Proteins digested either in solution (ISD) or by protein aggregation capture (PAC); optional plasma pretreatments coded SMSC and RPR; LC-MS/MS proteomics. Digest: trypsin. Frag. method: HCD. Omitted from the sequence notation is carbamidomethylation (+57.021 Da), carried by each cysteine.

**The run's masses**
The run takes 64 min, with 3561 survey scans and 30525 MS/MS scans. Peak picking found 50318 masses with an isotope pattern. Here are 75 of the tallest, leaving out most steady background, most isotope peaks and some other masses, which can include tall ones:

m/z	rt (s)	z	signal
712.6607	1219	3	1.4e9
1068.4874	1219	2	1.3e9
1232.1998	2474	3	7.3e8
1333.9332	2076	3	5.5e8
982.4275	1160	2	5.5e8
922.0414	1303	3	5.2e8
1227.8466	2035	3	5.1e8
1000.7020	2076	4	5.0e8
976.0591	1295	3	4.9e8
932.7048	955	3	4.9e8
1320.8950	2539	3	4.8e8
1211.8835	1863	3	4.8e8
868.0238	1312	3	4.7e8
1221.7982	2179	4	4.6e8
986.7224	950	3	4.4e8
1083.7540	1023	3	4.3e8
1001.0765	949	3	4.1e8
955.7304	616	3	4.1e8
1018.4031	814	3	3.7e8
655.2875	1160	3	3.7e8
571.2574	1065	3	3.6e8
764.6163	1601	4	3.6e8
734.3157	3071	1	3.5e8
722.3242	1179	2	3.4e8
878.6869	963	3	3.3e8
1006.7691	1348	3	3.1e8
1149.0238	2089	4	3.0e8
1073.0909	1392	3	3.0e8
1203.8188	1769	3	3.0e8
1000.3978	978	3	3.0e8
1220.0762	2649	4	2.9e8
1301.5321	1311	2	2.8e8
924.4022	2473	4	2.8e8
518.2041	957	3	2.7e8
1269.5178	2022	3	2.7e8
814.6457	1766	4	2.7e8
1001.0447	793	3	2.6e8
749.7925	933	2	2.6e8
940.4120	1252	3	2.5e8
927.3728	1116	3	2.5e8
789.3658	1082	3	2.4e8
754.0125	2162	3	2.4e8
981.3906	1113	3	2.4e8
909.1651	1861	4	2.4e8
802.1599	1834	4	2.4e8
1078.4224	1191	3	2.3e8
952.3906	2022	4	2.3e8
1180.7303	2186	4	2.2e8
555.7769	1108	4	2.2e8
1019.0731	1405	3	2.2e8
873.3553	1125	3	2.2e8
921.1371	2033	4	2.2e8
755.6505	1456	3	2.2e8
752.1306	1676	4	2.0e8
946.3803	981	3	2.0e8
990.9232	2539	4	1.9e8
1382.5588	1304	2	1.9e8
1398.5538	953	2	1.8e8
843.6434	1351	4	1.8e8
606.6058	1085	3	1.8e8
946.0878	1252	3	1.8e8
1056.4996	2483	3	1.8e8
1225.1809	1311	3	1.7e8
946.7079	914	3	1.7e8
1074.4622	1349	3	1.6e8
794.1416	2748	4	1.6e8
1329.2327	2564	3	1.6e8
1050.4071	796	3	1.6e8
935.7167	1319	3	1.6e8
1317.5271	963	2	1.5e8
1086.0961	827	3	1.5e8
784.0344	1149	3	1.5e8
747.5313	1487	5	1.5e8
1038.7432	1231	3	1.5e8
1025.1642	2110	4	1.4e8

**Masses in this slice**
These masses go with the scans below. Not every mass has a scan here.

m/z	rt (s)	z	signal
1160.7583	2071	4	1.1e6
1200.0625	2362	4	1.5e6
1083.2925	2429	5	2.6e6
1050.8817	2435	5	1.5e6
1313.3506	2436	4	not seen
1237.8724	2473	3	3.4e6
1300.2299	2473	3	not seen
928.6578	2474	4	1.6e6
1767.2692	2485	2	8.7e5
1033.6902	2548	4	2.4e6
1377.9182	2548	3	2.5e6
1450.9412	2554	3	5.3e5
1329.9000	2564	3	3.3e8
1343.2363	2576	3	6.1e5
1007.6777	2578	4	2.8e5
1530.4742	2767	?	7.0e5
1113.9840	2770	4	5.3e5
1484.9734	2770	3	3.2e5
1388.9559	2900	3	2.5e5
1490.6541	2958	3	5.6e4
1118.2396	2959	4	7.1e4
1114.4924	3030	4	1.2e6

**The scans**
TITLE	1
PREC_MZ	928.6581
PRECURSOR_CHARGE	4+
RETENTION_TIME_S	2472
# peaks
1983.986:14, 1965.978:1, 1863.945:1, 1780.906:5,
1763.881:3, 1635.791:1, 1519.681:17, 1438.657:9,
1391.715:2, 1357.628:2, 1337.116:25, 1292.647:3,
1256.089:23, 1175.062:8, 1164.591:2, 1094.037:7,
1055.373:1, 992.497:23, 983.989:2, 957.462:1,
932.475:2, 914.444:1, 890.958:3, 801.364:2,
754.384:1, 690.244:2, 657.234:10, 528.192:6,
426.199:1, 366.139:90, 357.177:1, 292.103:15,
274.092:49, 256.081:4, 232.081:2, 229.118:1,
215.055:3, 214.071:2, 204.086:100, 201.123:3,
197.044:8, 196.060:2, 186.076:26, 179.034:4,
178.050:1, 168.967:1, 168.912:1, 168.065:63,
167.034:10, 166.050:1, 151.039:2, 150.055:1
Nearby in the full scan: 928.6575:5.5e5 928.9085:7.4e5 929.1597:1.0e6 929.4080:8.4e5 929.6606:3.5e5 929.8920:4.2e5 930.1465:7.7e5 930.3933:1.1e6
Peptide: DLQSLEDILHQVENK with an N-glycan of about 1931 Da, composition not settled
Estimated probability: 90%
Identified fragments: 168.065 = ox HexNAc-2H2O, 186.076 = ox HexNAc-H2O, 201.123 = a2+, 204.086 = ox HexNAc, 229.118 = b2+, 357.177 = b3+, 366.139 = ox HexHexNAc, 426.199 = b4-H2O+, 528.192 = ox Hex2HexNAc, 754.384 = y6+, 801.364 = b7+, 890.958 = Y0++, 914.444 = b8+, 992.497 = Y1++, 1094.037 = Y2++, 1164.591 = b10+, 1175.062 = Y3++, 1256.089 = Y4++, 1292.647 = b11+, 1337.116 = Y5++, 1391.715 = b12+, 1780.906 = Y0+, 1983.986 = Y1+

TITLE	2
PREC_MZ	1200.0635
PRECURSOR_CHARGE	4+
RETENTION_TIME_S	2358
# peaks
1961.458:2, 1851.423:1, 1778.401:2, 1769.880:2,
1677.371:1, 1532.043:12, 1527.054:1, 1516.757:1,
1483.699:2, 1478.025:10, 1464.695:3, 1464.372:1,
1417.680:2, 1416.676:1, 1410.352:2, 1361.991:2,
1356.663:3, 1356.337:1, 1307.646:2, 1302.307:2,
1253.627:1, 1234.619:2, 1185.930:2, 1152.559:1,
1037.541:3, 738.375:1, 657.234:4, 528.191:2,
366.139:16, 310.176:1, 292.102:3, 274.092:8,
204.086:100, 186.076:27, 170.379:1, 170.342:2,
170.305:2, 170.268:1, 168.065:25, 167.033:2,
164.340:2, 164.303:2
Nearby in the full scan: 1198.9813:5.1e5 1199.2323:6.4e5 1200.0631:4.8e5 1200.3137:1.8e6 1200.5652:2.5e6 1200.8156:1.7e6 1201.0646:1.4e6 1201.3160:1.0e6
Peptide: EEQFNSTFRVVSVLTVVHQDWLNGKEYK with an N-glycan of about 1445 Da, composition not settled
Estimated probability: 90%
Identified fragments: 168.065 = ox HexNAc-2H2O, 186.076 = ox HexNAc-H2O, 204.086 = ox HexNAc, 310.176 = y2+, 366.139 = ox HexHexNAc, 528.191 = ox Hex2HexNAc, 738.375 = y6+, 1037.541 = y8+, 1152.559 = y9+, 1185.930 = Y1+++, 1234.619 = Y1+Fuc+++, 1253.627 = Y2+++, 1302.307 = Y2+Fuc+++, 1307.646 = Y3+++, 1356.663 = b23-NH3++, 1417.680 = y11+, 1516.757 = y12+, 1778.401 = Y1++, 1851.423 = Y1+Fuc++

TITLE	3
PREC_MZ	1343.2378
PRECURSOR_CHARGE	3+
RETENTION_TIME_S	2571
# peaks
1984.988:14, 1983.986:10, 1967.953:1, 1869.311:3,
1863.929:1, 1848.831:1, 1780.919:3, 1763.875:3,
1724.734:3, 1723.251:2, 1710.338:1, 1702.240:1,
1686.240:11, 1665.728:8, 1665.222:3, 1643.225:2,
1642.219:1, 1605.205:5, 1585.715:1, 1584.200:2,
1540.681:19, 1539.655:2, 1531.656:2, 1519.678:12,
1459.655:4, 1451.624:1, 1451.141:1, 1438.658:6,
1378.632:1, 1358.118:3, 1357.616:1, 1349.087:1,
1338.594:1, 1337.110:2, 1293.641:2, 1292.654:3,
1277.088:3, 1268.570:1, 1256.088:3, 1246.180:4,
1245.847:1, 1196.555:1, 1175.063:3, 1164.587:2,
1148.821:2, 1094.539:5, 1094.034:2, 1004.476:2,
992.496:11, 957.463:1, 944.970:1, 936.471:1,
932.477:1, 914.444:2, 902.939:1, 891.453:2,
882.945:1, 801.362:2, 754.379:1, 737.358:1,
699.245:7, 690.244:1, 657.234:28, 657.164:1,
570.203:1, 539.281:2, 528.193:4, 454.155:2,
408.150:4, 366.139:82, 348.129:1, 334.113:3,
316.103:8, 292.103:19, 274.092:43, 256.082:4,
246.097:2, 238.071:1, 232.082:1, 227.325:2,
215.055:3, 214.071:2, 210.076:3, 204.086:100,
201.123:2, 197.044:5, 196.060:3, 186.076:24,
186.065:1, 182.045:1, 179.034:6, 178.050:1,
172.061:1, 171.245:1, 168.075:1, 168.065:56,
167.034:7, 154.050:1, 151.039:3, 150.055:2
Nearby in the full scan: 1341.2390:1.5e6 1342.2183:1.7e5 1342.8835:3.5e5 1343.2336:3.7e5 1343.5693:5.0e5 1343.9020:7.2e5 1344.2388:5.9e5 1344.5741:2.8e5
Peptide: DLQSLEDILHQVEN(+2245.80)K via the M+1 peak
Estimated probability: 90%
Identified fragments: 168.065 = ox HexNAc-2H2O, 186.076 = ox HexNAc-H2O, 201.123 = a2+, 204.086 = ox HexNAc, 274.092 = ox NeuAc-H2O, 292.103 = ox NeuAc, 366.139 = ox HexHexNAc, 528.193 = ox Hex2HexNAc, 539.281 = b5-H2O+, 657.234 = ox HexHexNAcNeuAc, 737.358 = y6-NH3+, 754.379 = y6+, 801.362 = b7+, 914.444 = b8+, 992.496 = Y1++, 1094.034 = Y2++, 1094.539 = Y2++ 13C, 1164.587 = b10+, 1175.063 = Y3++, 1256.088 = Y4++, 1292.654 = b11+, 1337.110 = Y5++, 1780.919 = Y0+, 1983.986 = Y1+, 1984.988 = Y1+ 13C

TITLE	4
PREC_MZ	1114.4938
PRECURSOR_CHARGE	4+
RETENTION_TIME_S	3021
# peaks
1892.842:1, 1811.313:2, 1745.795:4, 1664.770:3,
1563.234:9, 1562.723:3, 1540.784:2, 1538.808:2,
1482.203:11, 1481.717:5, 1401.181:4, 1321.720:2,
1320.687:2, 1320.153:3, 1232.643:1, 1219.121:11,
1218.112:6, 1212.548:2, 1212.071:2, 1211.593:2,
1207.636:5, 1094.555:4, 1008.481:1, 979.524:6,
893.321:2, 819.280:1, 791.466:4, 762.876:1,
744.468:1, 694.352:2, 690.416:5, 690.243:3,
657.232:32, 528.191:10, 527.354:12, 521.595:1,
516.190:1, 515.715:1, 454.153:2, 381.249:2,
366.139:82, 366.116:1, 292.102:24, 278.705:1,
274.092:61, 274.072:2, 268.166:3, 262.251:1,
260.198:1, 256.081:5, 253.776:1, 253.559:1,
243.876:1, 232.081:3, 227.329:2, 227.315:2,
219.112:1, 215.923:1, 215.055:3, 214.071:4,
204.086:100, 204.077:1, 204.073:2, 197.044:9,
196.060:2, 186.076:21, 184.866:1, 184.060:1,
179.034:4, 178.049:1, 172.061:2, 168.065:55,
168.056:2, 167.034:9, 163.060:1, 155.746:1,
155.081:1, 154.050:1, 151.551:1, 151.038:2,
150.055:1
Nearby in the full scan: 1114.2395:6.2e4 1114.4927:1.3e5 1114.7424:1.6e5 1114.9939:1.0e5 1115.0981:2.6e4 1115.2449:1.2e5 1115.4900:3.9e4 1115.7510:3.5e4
Peptide: AFITNFSMIIDGMTYPGIIK plus an N-glycan near 2223 Da; its composition is open
Estimated probability: 90%
Identified fragments: 155.081 = internal PG, 168.065 = ox HexNAc-2H2O, 186.076 = ox HexNAc-H2O, 204.086 = ox HexNAc, 219.112 = b2+, 260.198 = y2+, 268.166 = internal PGI, 366.139 = ox HexHexNAc, 381.249 = internal PGII, 527.354 = y5+, 528.191 = ox Hex2HexNAc, 690.416 = y6+, 694.352 = b6+, 791.466 = y7+, 979.524 = y9+, 1008.481 = b9-NH3+, 1094.555 = y10+, 1207.636 = y11+, 1218.112 = Y1++, 1481.717 = Y4++, 1538.808 = y14+, 1562.723 = Y5++, 1563.234 = Y5++ 13C

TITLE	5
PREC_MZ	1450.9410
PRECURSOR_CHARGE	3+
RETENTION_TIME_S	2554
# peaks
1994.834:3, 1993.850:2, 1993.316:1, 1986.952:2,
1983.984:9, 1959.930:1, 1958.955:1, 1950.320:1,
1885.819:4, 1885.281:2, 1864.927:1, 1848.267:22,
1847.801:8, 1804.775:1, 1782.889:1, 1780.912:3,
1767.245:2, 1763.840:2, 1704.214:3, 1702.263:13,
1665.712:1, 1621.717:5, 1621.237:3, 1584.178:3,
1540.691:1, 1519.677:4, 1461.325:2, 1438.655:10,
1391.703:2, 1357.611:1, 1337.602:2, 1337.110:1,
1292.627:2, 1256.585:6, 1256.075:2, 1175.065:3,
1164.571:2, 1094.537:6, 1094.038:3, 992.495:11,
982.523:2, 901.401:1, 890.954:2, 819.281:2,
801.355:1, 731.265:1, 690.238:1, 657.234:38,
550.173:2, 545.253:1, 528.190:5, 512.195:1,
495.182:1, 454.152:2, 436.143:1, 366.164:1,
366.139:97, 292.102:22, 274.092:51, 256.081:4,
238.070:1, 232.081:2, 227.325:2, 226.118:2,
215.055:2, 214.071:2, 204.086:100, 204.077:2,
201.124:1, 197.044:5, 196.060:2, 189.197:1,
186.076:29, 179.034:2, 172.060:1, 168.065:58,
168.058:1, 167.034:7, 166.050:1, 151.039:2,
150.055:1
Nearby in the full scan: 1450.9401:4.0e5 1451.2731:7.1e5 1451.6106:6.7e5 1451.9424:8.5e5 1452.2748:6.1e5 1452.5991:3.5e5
Peptide: DLQSLEDILHQVENK plus an N-glycan near 2570 Da; its composition is open
Estimated probability: 90%
Identified fragments: 168.065 = ox HexNAc-2H2O, 186.076 = ox HexNAc-H2O, 201.124 = a2+, 204.086 = ox HexNAc, 274.092 = ox NeuAc-H2O, 292.102 = ox NeuAc, 366.139 = ox HexHexNAc, 528.190 = ox Hex2HexNAc, 657.234 = ox HexHexNAcNeuAc, 801.355 = b7+, 890.954 = Y0++, 992.495 = Y1++, 1094.038 = Y2++, 1094.537 = Y2++ 13C, 1164.571 = b10+, 1175.065 = Y3++, 1256.075 = Y4++, 1256.585 = Y4++ 13C, 1292.627 = b11+, 1337.110 = Y5++, 1337.602 = Y5++ 13C, 1391.703 = b12+, 1780.912 = Y0+, 1983.984 = Y1+

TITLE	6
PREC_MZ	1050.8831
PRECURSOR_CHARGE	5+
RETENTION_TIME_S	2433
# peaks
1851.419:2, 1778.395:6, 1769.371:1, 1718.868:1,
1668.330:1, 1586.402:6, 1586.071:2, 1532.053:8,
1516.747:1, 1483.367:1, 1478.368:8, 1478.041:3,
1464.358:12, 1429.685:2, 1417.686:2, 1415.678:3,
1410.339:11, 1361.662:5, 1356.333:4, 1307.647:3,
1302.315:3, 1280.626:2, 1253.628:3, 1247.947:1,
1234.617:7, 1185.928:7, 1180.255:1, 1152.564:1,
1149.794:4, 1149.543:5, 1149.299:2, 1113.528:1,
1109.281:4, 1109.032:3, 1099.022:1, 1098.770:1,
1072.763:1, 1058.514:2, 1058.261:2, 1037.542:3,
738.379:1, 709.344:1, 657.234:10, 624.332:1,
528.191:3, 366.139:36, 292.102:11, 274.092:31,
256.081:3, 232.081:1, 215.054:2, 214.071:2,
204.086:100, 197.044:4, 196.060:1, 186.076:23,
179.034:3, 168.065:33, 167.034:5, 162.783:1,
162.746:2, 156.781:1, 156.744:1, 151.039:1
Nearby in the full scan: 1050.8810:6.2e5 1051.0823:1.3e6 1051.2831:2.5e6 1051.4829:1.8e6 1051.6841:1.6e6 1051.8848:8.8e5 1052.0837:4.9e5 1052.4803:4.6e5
Peptide: EEQFN(+1897.68)STFRVVSVLTVVHQDWLNGKEYK
Estimated probability: 90%
Identified fragments: 168.065 = ox HexNAc-2H2O, 186.076 = ox HexNAc-H2O, 204.086 = ox HexNAc, 274.092 = ox NeuAc-H2O, 292.102 = ox NeuAc, 366.139 = ox HexHexNAc, 528.191 = ox Hex2HexNAc, 624.332 = y5+, 657.234 = ox HexHexNAcNeuAc, 709.344 = y11++, 738.379 = y6+, 1037.542 = y8+, 1152.564 = y9+, 1185.928 = Y1+++, 1234.617 = Y1+Fuc+++, 1253.628 = Y2+++, 1280.626 = y10+, 1302.315 = Y2+Fuc+++, 1307.647 = Y3+++, 1361.662 = Y4+++, 1415.678 = Y5+++, 1417.686 = y11+, 1516.747 = y12+, 1778.395 = Y1++, 1851.419 = Y1+Fuc++

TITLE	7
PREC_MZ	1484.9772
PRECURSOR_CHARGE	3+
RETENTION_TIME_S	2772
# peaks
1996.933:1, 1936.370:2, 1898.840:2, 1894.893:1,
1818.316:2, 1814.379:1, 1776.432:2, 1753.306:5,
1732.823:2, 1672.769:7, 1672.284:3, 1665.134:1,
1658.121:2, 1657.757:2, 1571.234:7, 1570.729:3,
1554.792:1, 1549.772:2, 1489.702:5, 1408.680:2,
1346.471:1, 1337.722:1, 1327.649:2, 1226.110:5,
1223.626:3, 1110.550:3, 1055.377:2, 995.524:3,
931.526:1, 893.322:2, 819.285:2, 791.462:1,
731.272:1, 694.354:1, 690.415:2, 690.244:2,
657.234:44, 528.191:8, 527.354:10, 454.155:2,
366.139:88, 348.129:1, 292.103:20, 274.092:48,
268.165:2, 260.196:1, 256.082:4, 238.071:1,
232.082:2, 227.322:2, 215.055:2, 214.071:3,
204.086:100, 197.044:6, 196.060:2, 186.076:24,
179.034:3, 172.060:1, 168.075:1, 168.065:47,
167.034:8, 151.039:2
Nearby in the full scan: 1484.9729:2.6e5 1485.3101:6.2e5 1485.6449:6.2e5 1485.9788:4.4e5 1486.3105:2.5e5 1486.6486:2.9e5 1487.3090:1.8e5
Peptide: AFITN(+2204.77)FSMIIDGM(+15.99)TYPGIIK
Estimated probability: 90%
Identified fragments: 168.065 = ox HexNAc-2H2O, 186.076 = ox HexNAc-H2O, 204.086 = ox HexNAc, 260.196 = y2+, 268.165 = internal PGI, 274.092 = ox NeuAc-H2O, 292.103 = ox NeuAc, 366.139 = ox HexHexNAc, 527.354 = y5+, 528.191 = ox Hex2HexNAc, 657.234 = ox HexHexNAcNeuAc, 690.415 = y6+, 694.354 = b6+, 791.462 = y7+, 931.526 = y9-CH4SO+, 995.524 = y9+, 1110.550 = y10+, 1223.626 = y11+, 1226.110 = Y1++, 1327.649 = Y2++, 1408.680 = Y3++, 1489.702 = Y4++, 1554.792 = y14+, 1570.729 = Y5++, 1571.234 = Y5++ 13C

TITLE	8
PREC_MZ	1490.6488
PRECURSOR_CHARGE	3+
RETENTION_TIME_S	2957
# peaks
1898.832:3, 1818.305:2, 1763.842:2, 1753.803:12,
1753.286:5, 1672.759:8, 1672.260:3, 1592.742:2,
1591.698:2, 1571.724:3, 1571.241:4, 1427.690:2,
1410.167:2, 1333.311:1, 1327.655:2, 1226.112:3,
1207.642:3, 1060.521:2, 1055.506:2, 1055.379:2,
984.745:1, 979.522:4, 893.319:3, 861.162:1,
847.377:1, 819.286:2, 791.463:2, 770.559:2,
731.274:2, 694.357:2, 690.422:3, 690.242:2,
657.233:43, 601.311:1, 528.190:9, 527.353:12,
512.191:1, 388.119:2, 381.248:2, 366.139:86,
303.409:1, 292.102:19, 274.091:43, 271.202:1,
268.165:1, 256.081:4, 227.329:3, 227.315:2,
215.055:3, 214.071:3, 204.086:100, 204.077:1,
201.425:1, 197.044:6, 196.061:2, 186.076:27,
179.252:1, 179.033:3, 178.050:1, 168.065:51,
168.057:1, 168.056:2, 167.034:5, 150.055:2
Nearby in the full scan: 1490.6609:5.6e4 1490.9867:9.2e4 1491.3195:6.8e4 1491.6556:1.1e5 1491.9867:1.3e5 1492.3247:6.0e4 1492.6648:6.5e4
Peptide: AFITN(+2221.79)FSM(+15.99)IIDGMTYPGIIK
Estimated probability: 90%
Identified fragments: 168.065 = ox HexNAc-2H2O, 186.076 = ox HexNAc-H2O, 204.086 = ox HexNAc, 268.165 = internal PGI, 274.091 = ox NeuAc-H2O, 292.102 = ox NeuAc, 366.139 = ox HexHexNAc, 381.248 = internal PGII, 512.191 = ox HexHexNAcFuc, 527.353 = y5+, 528.190 = ox Hex2HexNAc, 657.233 = ox HexHexNAcNeuAc, 690.422 = y6+, 694.357 = b6+, 791.463 = y7+, 979.522 = y9+, 1207.642 = y11+, 1226.112 = Y1++, 1327.655 = Y2++

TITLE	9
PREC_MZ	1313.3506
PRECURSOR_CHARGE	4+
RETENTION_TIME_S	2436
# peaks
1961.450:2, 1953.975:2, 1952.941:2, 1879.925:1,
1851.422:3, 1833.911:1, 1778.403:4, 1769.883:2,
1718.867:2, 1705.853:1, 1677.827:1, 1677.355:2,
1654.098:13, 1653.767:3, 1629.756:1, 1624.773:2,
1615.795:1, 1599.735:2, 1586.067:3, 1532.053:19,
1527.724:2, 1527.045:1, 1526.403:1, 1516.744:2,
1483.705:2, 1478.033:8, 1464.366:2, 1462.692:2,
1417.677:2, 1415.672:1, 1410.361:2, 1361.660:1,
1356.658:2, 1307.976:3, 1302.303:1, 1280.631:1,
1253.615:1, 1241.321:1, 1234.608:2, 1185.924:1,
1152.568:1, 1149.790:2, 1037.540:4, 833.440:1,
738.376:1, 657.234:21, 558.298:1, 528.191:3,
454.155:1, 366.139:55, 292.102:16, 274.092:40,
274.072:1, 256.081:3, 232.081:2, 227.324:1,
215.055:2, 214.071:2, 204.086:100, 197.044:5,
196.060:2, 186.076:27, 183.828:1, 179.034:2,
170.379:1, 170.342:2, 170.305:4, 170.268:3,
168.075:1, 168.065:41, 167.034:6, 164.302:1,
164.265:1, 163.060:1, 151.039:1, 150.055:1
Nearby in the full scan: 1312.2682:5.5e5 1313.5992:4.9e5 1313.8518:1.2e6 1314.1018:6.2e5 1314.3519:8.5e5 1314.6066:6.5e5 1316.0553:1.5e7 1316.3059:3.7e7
Peptide: EEQFN(+1897.68)STFRVVSVLTVVHQDWLNGKEYK
Estimated probability: 90%
Identified fragments: 168.065 = ox HexNAc-2H2O, 186.076 = ox HexNAc-H2O, 204.086 = ox HexNAc, 274.092 = ox NeuAc-H2O, 292.102 = ox NeuAc, 366.139 = ox HexHexNAc, 528.191 = ox Hex2HexNAc, 657.234 = ox HexHexNAcNeuAc, 738.376 = y6+, 833.440 = y7-H2O+, 1037.540 = y8+, 1152.568 = y9+, 1185.924 = Y1+++, 1234.608 = Y1+Fuc+++, 1253.615 = Y2+++, 1280.631 = y10+, 1302.303 = Y2+Fuc+++, 1356.658 = b23-NH3++, 1361.660 = Y4+++, 1415.672 = Y5+++, 1417.677 = y11+, 1516.744 = y12+, 1615.795 = y13+, 1778.403 = Y1++, 1851.422 = Y1+Fuc++, 1879.925 = Y2++, 1952.941 = Y2+Fuc++

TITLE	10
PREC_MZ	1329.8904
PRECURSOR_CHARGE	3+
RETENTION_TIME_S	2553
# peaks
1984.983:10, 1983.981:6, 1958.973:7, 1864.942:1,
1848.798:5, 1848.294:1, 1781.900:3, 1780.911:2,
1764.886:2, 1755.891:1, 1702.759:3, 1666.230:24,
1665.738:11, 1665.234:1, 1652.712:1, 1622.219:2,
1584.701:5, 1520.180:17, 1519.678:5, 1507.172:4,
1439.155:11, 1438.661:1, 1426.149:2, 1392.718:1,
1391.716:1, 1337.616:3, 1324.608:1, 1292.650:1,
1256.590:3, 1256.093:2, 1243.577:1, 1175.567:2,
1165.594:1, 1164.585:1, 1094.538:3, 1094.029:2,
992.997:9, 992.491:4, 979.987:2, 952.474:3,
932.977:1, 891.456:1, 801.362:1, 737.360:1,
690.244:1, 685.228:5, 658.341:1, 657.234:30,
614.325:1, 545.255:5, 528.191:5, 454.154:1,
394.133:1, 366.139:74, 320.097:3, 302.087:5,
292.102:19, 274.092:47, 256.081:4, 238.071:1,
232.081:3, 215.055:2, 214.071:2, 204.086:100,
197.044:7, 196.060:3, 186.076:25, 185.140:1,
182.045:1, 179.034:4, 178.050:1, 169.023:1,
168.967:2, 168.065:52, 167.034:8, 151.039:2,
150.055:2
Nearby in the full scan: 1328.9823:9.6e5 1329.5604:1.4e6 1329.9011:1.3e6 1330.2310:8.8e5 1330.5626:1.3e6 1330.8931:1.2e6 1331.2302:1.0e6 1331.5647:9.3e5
Peptide: DLQSLEDILHQVENK carrying about 2205 Da of N-glycan of unsettled composition, taking the precursor as the M+2 isotope peak
Estimated probability: 90%
Identified fragments: 168.065 = ox HexNAc-2H2O, 186.076 = ox HexNAc-H2O, 204.086 = ox HexNAc, 274.092 = ox NeuAc-H2O, 292.102 = ox NeuAc, 366.139 = ox HexHexNAc, 528.191 = ox Hex2HexNAc, 657.234 = ox HexHexNAcNeuAc, 737.360 = y6-NH3+, 801.362 = b7+, 992.491 = Y1++, 992.997 = Y1++ 13C, 1094.029 = Y2++, 1094.538 = Y2++ 13C, 1164.585 = b10+, 1165.594 = b10+ 13C, 1256.093 = Y4++, 1256.590 = Y4++ 13C, 1292.650 = b11+, 1391.716 = b12+, 1392.718 = b12+ 13C, 1780.911 = Y0+, 1781.900 = Y0+ 13C, 1983.981 = Y1+, 1984.983 = Y1+ 13C

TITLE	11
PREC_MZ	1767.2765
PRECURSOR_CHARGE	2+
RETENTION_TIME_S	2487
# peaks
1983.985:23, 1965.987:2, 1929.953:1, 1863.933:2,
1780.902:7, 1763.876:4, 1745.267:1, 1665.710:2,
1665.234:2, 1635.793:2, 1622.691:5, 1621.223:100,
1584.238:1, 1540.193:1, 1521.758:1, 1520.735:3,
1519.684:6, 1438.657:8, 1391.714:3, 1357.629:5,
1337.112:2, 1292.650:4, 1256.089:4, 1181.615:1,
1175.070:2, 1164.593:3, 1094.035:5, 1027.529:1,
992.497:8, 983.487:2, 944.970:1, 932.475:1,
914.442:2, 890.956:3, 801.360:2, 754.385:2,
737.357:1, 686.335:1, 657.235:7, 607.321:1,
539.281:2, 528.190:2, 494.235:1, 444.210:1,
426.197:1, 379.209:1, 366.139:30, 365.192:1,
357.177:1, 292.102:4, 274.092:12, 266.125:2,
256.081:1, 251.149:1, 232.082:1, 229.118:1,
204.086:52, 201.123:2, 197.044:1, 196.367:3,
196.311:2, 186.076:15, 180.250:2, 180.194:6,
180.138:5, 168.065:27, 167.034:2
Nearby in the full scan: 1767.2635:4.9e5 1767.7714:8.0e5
Peptide: DLQSLEDILHQVEN(+1751.62)K via the M+1 peak
Estimated probability: 90%
Identified fragments: 168.065 = ox HexNAc-2H2O, 186.076 = ox HexNAc-H2O, 201.123 = a2+, 204.086 = ox HexNAc, 229.118 = b2+, 251.149 = internal LH, 266.125 = internal HQ, 274.092 = ox NeuAc-H2O, 292.102 = ox NeuAc, 357.177 = b3+, 365.192 = internal HQV, 366.139 = ox HexHexNAc, 379.209 = internal LHQ, 426.197 = b4-H2O+, 444.210 = b4+, 494.235 = internal HQVE, 528.190 = ox Hex2HexNAc, 539.281 = b5-H2O+, 657.235 = ox HexHexNAcNeuAc, 686.335 = b6+, 737.357 = y6-NH3+, 754.385 = y6+, 801.360 = b7+, 890.956 = Y0++, 914.442 = b8+, 992.497 = Y1++, 1027.529 = b9+, 1094.035 = Y2++, 1164.593 = b10+, 1175.070 = Y3++, 1256.089 = Y4++, 1292.650 = b11+, 1337.112 = Y5++, 1391.714 = b12+, 1780.902 = Y0+, 1983.985 = Y1+

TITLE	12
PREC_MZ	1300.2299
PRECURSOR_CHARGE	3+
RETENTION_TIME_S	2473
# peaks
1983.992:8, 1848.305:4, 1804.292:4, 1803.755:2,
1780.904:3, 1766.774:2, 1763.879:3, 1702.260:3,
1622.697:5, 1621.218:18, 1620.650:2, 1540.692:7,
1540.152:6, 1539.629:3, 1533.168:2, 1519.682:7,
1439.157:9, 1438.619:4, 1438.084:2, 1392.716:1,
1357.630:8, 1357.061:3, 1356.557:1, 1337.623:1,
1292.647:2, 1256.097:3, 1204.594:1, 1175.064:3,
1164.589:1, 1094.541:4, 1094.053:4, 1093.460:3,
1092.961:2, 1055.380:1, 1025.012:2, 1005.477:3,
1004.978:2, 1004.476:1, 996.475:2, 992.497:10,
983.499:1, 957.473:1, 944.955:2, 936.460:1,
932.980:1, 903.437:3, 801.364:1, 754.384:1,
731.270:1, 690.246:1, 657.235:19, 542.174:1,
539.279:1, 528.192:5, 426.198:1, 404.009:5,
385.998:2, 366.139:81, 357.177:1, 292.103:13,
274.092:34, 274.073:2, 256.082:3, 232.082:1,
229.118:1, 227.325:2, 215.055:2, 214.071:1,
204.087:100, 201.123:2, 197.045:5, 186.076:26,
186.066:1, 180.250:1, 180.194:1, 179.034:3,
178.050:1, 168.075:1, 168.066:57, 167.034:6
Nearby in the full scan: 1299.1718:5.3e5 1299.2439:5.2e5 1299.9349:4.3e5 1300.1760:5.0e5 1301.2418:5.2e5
Peptide: DLQSLEDILHQVEN(+2116.76)K via the M+1 peak
Estimated probability: 90%
Identified fragments: 168.066 = ox HexNAc-2H2O, 186.076 = ox HexNAc-H2O, 201.123 = a2+, 204.087 = ox HexNAc, 229.118 = b2+, 274.092 = ox NeuAc-H2O, 292.103 = ox NeuAc, 357.177 = b3+, 366.139 = ox HexHexNAc, 426.198 = b4-H2O+, 528.192 = ox Hex2HexNAc, 539.279 = b5-H2O+, 657.235 = ox HexHexNAcNeuAc, 754.384 = y6+, 801.364 = b7+, 992.497 = Y1++, 1164.589 = b10+, 1175.064 = Y3++, 1256.097 = Y4++, 1292.647 = b11+, 1780.904 = Y0+, 1983.992 = Y1+

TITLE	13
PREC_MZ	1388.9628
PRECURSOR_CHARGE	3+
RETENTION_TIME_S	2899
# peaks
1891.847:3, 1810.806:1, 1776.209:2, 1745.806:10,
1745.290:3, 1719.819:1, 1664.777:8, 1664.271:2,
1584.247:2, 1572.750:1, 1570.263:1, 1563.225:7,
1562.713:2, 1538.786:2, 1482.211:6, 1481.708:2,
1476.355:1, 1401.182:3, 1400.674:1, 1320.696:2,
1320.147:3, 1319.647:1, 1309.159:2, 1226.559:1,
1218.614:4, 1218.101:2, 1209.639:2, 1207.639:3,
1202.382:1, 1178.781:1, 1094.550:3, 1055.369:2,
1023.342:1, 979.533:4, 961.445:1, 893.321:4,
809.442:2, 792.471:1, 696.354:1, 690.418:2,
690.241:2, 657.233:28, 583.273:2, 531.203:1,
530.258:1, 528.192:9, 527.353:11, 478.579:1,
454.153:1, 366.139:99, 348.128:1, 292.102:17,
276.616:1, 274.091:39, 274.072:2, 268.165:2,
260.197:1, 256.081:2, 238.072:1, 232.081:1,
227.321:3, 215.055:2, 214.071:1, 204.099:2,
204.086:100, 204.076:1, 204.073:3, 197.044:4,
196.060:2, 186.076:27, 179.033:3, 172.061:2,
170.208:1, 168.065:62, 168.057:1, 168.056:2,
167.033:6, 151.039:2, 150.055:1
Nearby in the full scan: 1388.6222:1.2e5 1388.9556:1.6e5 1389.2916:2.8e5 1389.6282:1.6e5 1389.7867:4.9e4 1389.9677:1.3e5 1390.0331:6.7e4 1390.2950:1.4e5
Peptide: AFITNFSMIIDGMTYPGIIK with an N-glycan of about 1931 Da, composition not settled, taking the precursor as the M+2 isotope peak
Estimated probability: 90%
Identified fragments: 168.065 = ox HexNAc-2H2O, 186.076 = ox HexNAc-H2O, 204.086 = ox HexNAc, 260.197 = y2+, 268.165 = internal PGI, 366.139 = ox HexHexNAc, 527.353 = y5+, 528.192 = ox Hex2HexNAc, 530.258 = b5-NH3+, 690.418 = y6+, 979.533 = y9+, 1094.550 = y10+, 1207.639 = y11+, 1218.101 = Y1++, 1319.647 = Y2++, 1320.147 = Y2++ 13C, 1400.674 = Y3++, 1401.182 = Y3++ 13C, 1481.708 = Y4++, 1482.211 = Y4++ 13C, 1538.786 = y14+, 1562.713 = Y5++

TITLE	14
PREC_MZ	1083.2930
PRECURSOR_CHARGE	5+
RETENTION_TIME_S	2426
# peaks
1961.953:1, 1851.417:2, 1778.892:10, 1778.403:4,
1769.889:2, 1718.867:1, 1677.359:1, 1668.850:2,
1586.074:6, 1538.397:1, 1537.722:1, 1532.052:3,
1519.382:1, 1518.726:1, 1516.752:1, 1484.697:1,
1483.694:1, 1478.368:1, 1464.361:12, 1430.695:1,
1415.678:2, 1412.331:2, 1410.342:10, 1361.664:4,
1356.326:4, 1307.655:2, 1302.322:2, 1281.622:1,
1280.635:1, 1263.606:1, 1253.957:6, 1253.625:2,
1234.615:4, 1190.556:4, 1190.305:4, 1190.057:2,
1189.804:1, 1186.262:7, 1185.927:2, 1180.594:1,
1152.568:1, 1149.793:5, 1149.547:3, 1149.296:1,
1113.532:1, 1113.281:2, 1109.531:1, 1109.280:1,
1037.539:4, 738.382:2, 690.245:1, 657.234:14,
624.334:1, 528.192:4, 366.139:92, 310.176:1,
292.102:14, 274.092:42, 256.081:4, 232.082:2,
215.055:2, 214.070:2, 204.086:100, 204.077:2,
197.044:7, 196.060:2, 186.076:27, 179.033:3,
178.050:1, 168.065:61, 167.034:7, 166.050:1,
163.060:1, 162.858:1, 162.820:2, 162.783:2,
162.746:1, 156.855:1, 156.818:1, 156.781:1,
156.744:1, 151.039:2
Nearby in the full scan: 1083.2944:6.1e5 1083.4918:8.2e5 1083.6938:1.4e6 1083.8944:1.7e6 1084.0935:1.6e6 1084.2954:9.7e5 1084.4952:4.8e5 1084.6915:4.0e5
Peptide: EEQFN(+2059.73)STFRVVSVLTVVHQDWLNGKEYK
Estimated probability: 90%
Identified fragments: 168.065 = ox HexNAc-2H2O, 186.076 = ox HexNAc-H2O, 204.086 = ox HexNAc, 274.092 = ox NeuAc-H2O, 292.102 = ox NeuAc, 310.176 = y2+, 366.139 = ox HexHexNAc, 528.192 = ox Hex2HexNAc, 624.334 = y5+, 657.234 = ox HexHexNAcNeuAc, 738.382 = y6+, 1037.539 = y8+, 1152.568 = y9+, 1185.927 = Y1+++, 1186.262 = Y1+++ 13C, 1234.615 = Y1+Fuc+++, 1253.625 = Y2+++, 1253.957 = Y2+++ 13C, 1263.606 = y10-NH3+, 1280.635 = y10+, 1361.664 = Y4+++, 1415.678 = Y5+++, 1516.752 = y12+, 1778.403 = Y1++, 1778.892 = Y1++ 13C, 1851.417 = Y1+Fuc++

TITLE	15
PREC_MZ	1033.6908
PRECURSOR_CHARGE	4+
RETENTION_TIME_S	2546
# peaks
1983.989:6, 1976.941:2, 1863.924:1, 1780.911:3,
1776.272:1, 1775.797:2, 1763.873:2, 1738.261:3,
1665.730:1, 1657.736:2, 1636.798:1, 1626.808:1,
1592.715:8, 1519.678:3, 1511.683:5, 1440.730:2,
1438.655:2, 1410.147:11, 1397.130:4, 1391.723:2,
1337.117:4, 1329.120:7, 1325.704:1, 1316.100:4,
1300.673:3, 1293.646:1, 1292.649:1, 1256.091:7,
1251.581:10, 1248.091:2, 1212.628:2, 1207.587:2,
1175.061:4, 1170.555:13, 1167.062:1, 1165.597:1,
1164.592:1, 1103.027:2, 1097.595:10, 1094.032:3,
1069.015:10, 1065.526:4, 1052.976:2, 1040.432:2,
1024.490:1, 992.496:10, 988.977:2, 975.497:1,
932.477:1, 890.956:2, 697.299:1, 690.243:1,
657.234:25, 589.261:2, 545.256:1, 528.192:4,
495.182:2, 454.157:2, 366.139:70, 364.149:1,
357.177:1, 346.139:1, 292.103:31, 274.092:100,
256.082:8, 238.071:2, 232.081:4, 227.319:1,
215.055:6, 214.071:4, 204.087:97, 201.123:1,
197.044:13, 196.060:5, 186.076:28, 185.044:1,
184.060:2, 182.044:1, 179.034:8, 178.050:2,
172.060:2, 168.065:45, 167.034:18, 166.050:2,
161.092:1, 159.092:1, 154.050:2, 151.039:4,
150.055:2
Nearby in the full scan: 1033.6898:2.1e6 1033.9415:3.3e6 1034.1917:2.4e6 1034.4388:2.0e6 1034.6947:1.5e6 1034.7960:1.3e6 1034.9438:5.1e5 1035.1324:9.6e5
Peptide: DLQSLEDILHQVEN(+2350.83)K
Estimated probability: 90%
Identified fragments: 168.065 = ox HexNAc-2H2O, 186.076 = ox HexNAc-H2O, 201.123 = a2+, 204.087 = ox HexNAc, 274.092 = ox NeuAc-H2O, 292.103 = ox NeuAc, 357.177 = b3+, 366.139 = ox HexHexNAc, 528.192 = ox Hex2HexNAc, 657.234 = ox HexHexNAcNeuAc, 890.956 = Y0++, 992.496 = Y1++, 1065.526 = Y1+Fuc++, 1094.032 = Y2++, 1164.592 = b10+, 1165.597 = b10+ 13C, 1167.062 = Y2+Fuc++, 1175.061 = Y3++, 1207.587 = y10-NH3+, 1256.091 = Y4++, 1292.649 = b11+, 1293.646 = b11+ 13C, 1337.117 = Y5++, 1391.723 = b12+, 1780.911 = Y0+, 1983.989 = Y1+

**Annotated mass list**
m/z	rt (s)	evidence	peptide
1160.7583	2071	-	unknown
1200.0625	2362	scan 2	EEQFNSTFRVVSVLTVVHQDWLNGKEYK with an N-glycan of about 1445 Da, composition not settled
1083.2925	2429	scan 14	EEQFN(+2059.73)STFRVVSVLTVVHQDWLNGKEYK
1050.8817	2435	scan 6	EEQFN(+1897.68)STFRVVSVLTVVHQDWLNGKEYK
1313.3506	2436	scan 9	EEQFN(+1897.68)STFRVVSVLTVVHQDWLNGKEYK
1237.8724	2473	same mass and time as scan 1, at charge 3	DLQSLEDILHQVENK plus an N-glycan near 1931 Da; its composition is open
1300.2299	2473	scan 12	DLQSLEDILHQVEN(+2116.76)K via the M+1 peak
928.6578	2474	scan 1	DLQSLEDILHQVENK with an N-glycan of about 1931 Da, composition not settled
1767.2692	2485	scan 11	DLQSLEDILHQVEN(+1751.62)K via the M+1 peak
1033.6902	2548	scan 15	DLQSLEDILHQVEN(+2350.83)K
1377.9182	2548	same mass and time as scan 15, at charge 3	DLQSLEDILHQVEN(+2350.83)K
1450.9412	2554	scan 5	DLQSLEDILHQVENK plus an N-glycan near 2570 Da; its composition is open
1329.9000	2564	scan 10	DLQSLEDILHQVENK carrying about 2205 Da of N-glycan of unsettled composition, taking the precursor as the M+2 isotope peak
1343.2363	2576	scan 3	DLQSLEDILHQVEN(+2245.80)K via the M+1 peak
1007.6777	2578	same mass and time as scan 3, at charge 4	DLQSLEDILHQVEN(+2245.80)K via the M+1 peak
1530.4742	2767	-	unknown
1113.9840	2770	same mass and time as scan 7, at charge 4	AFITN(+2204.77)FSMIIDGM(+15.99)TYPGIIK
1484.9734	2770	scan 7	AFITN(+2204.77)FSMIIDGM(+15.99)TYPGIIK
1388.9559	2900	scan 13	AFITNFSMIIDGMTYPGIIK with an N-glycan of about 1931 Da, composition not settled, taking the precursor as the M+2 isotope peak
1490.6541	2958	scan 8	AFITN(+2221.79)FSM(+15.99)IIDGMTYPGIIK
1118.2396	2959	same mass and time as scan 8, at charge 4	AFITN(+2221.79)FSM(+15.99)IIDGMTYPGIIK
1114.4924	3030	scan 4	AFITNFSMIIDGMTYPGIIK with an N-glycan of about 2223 Da, composition not settled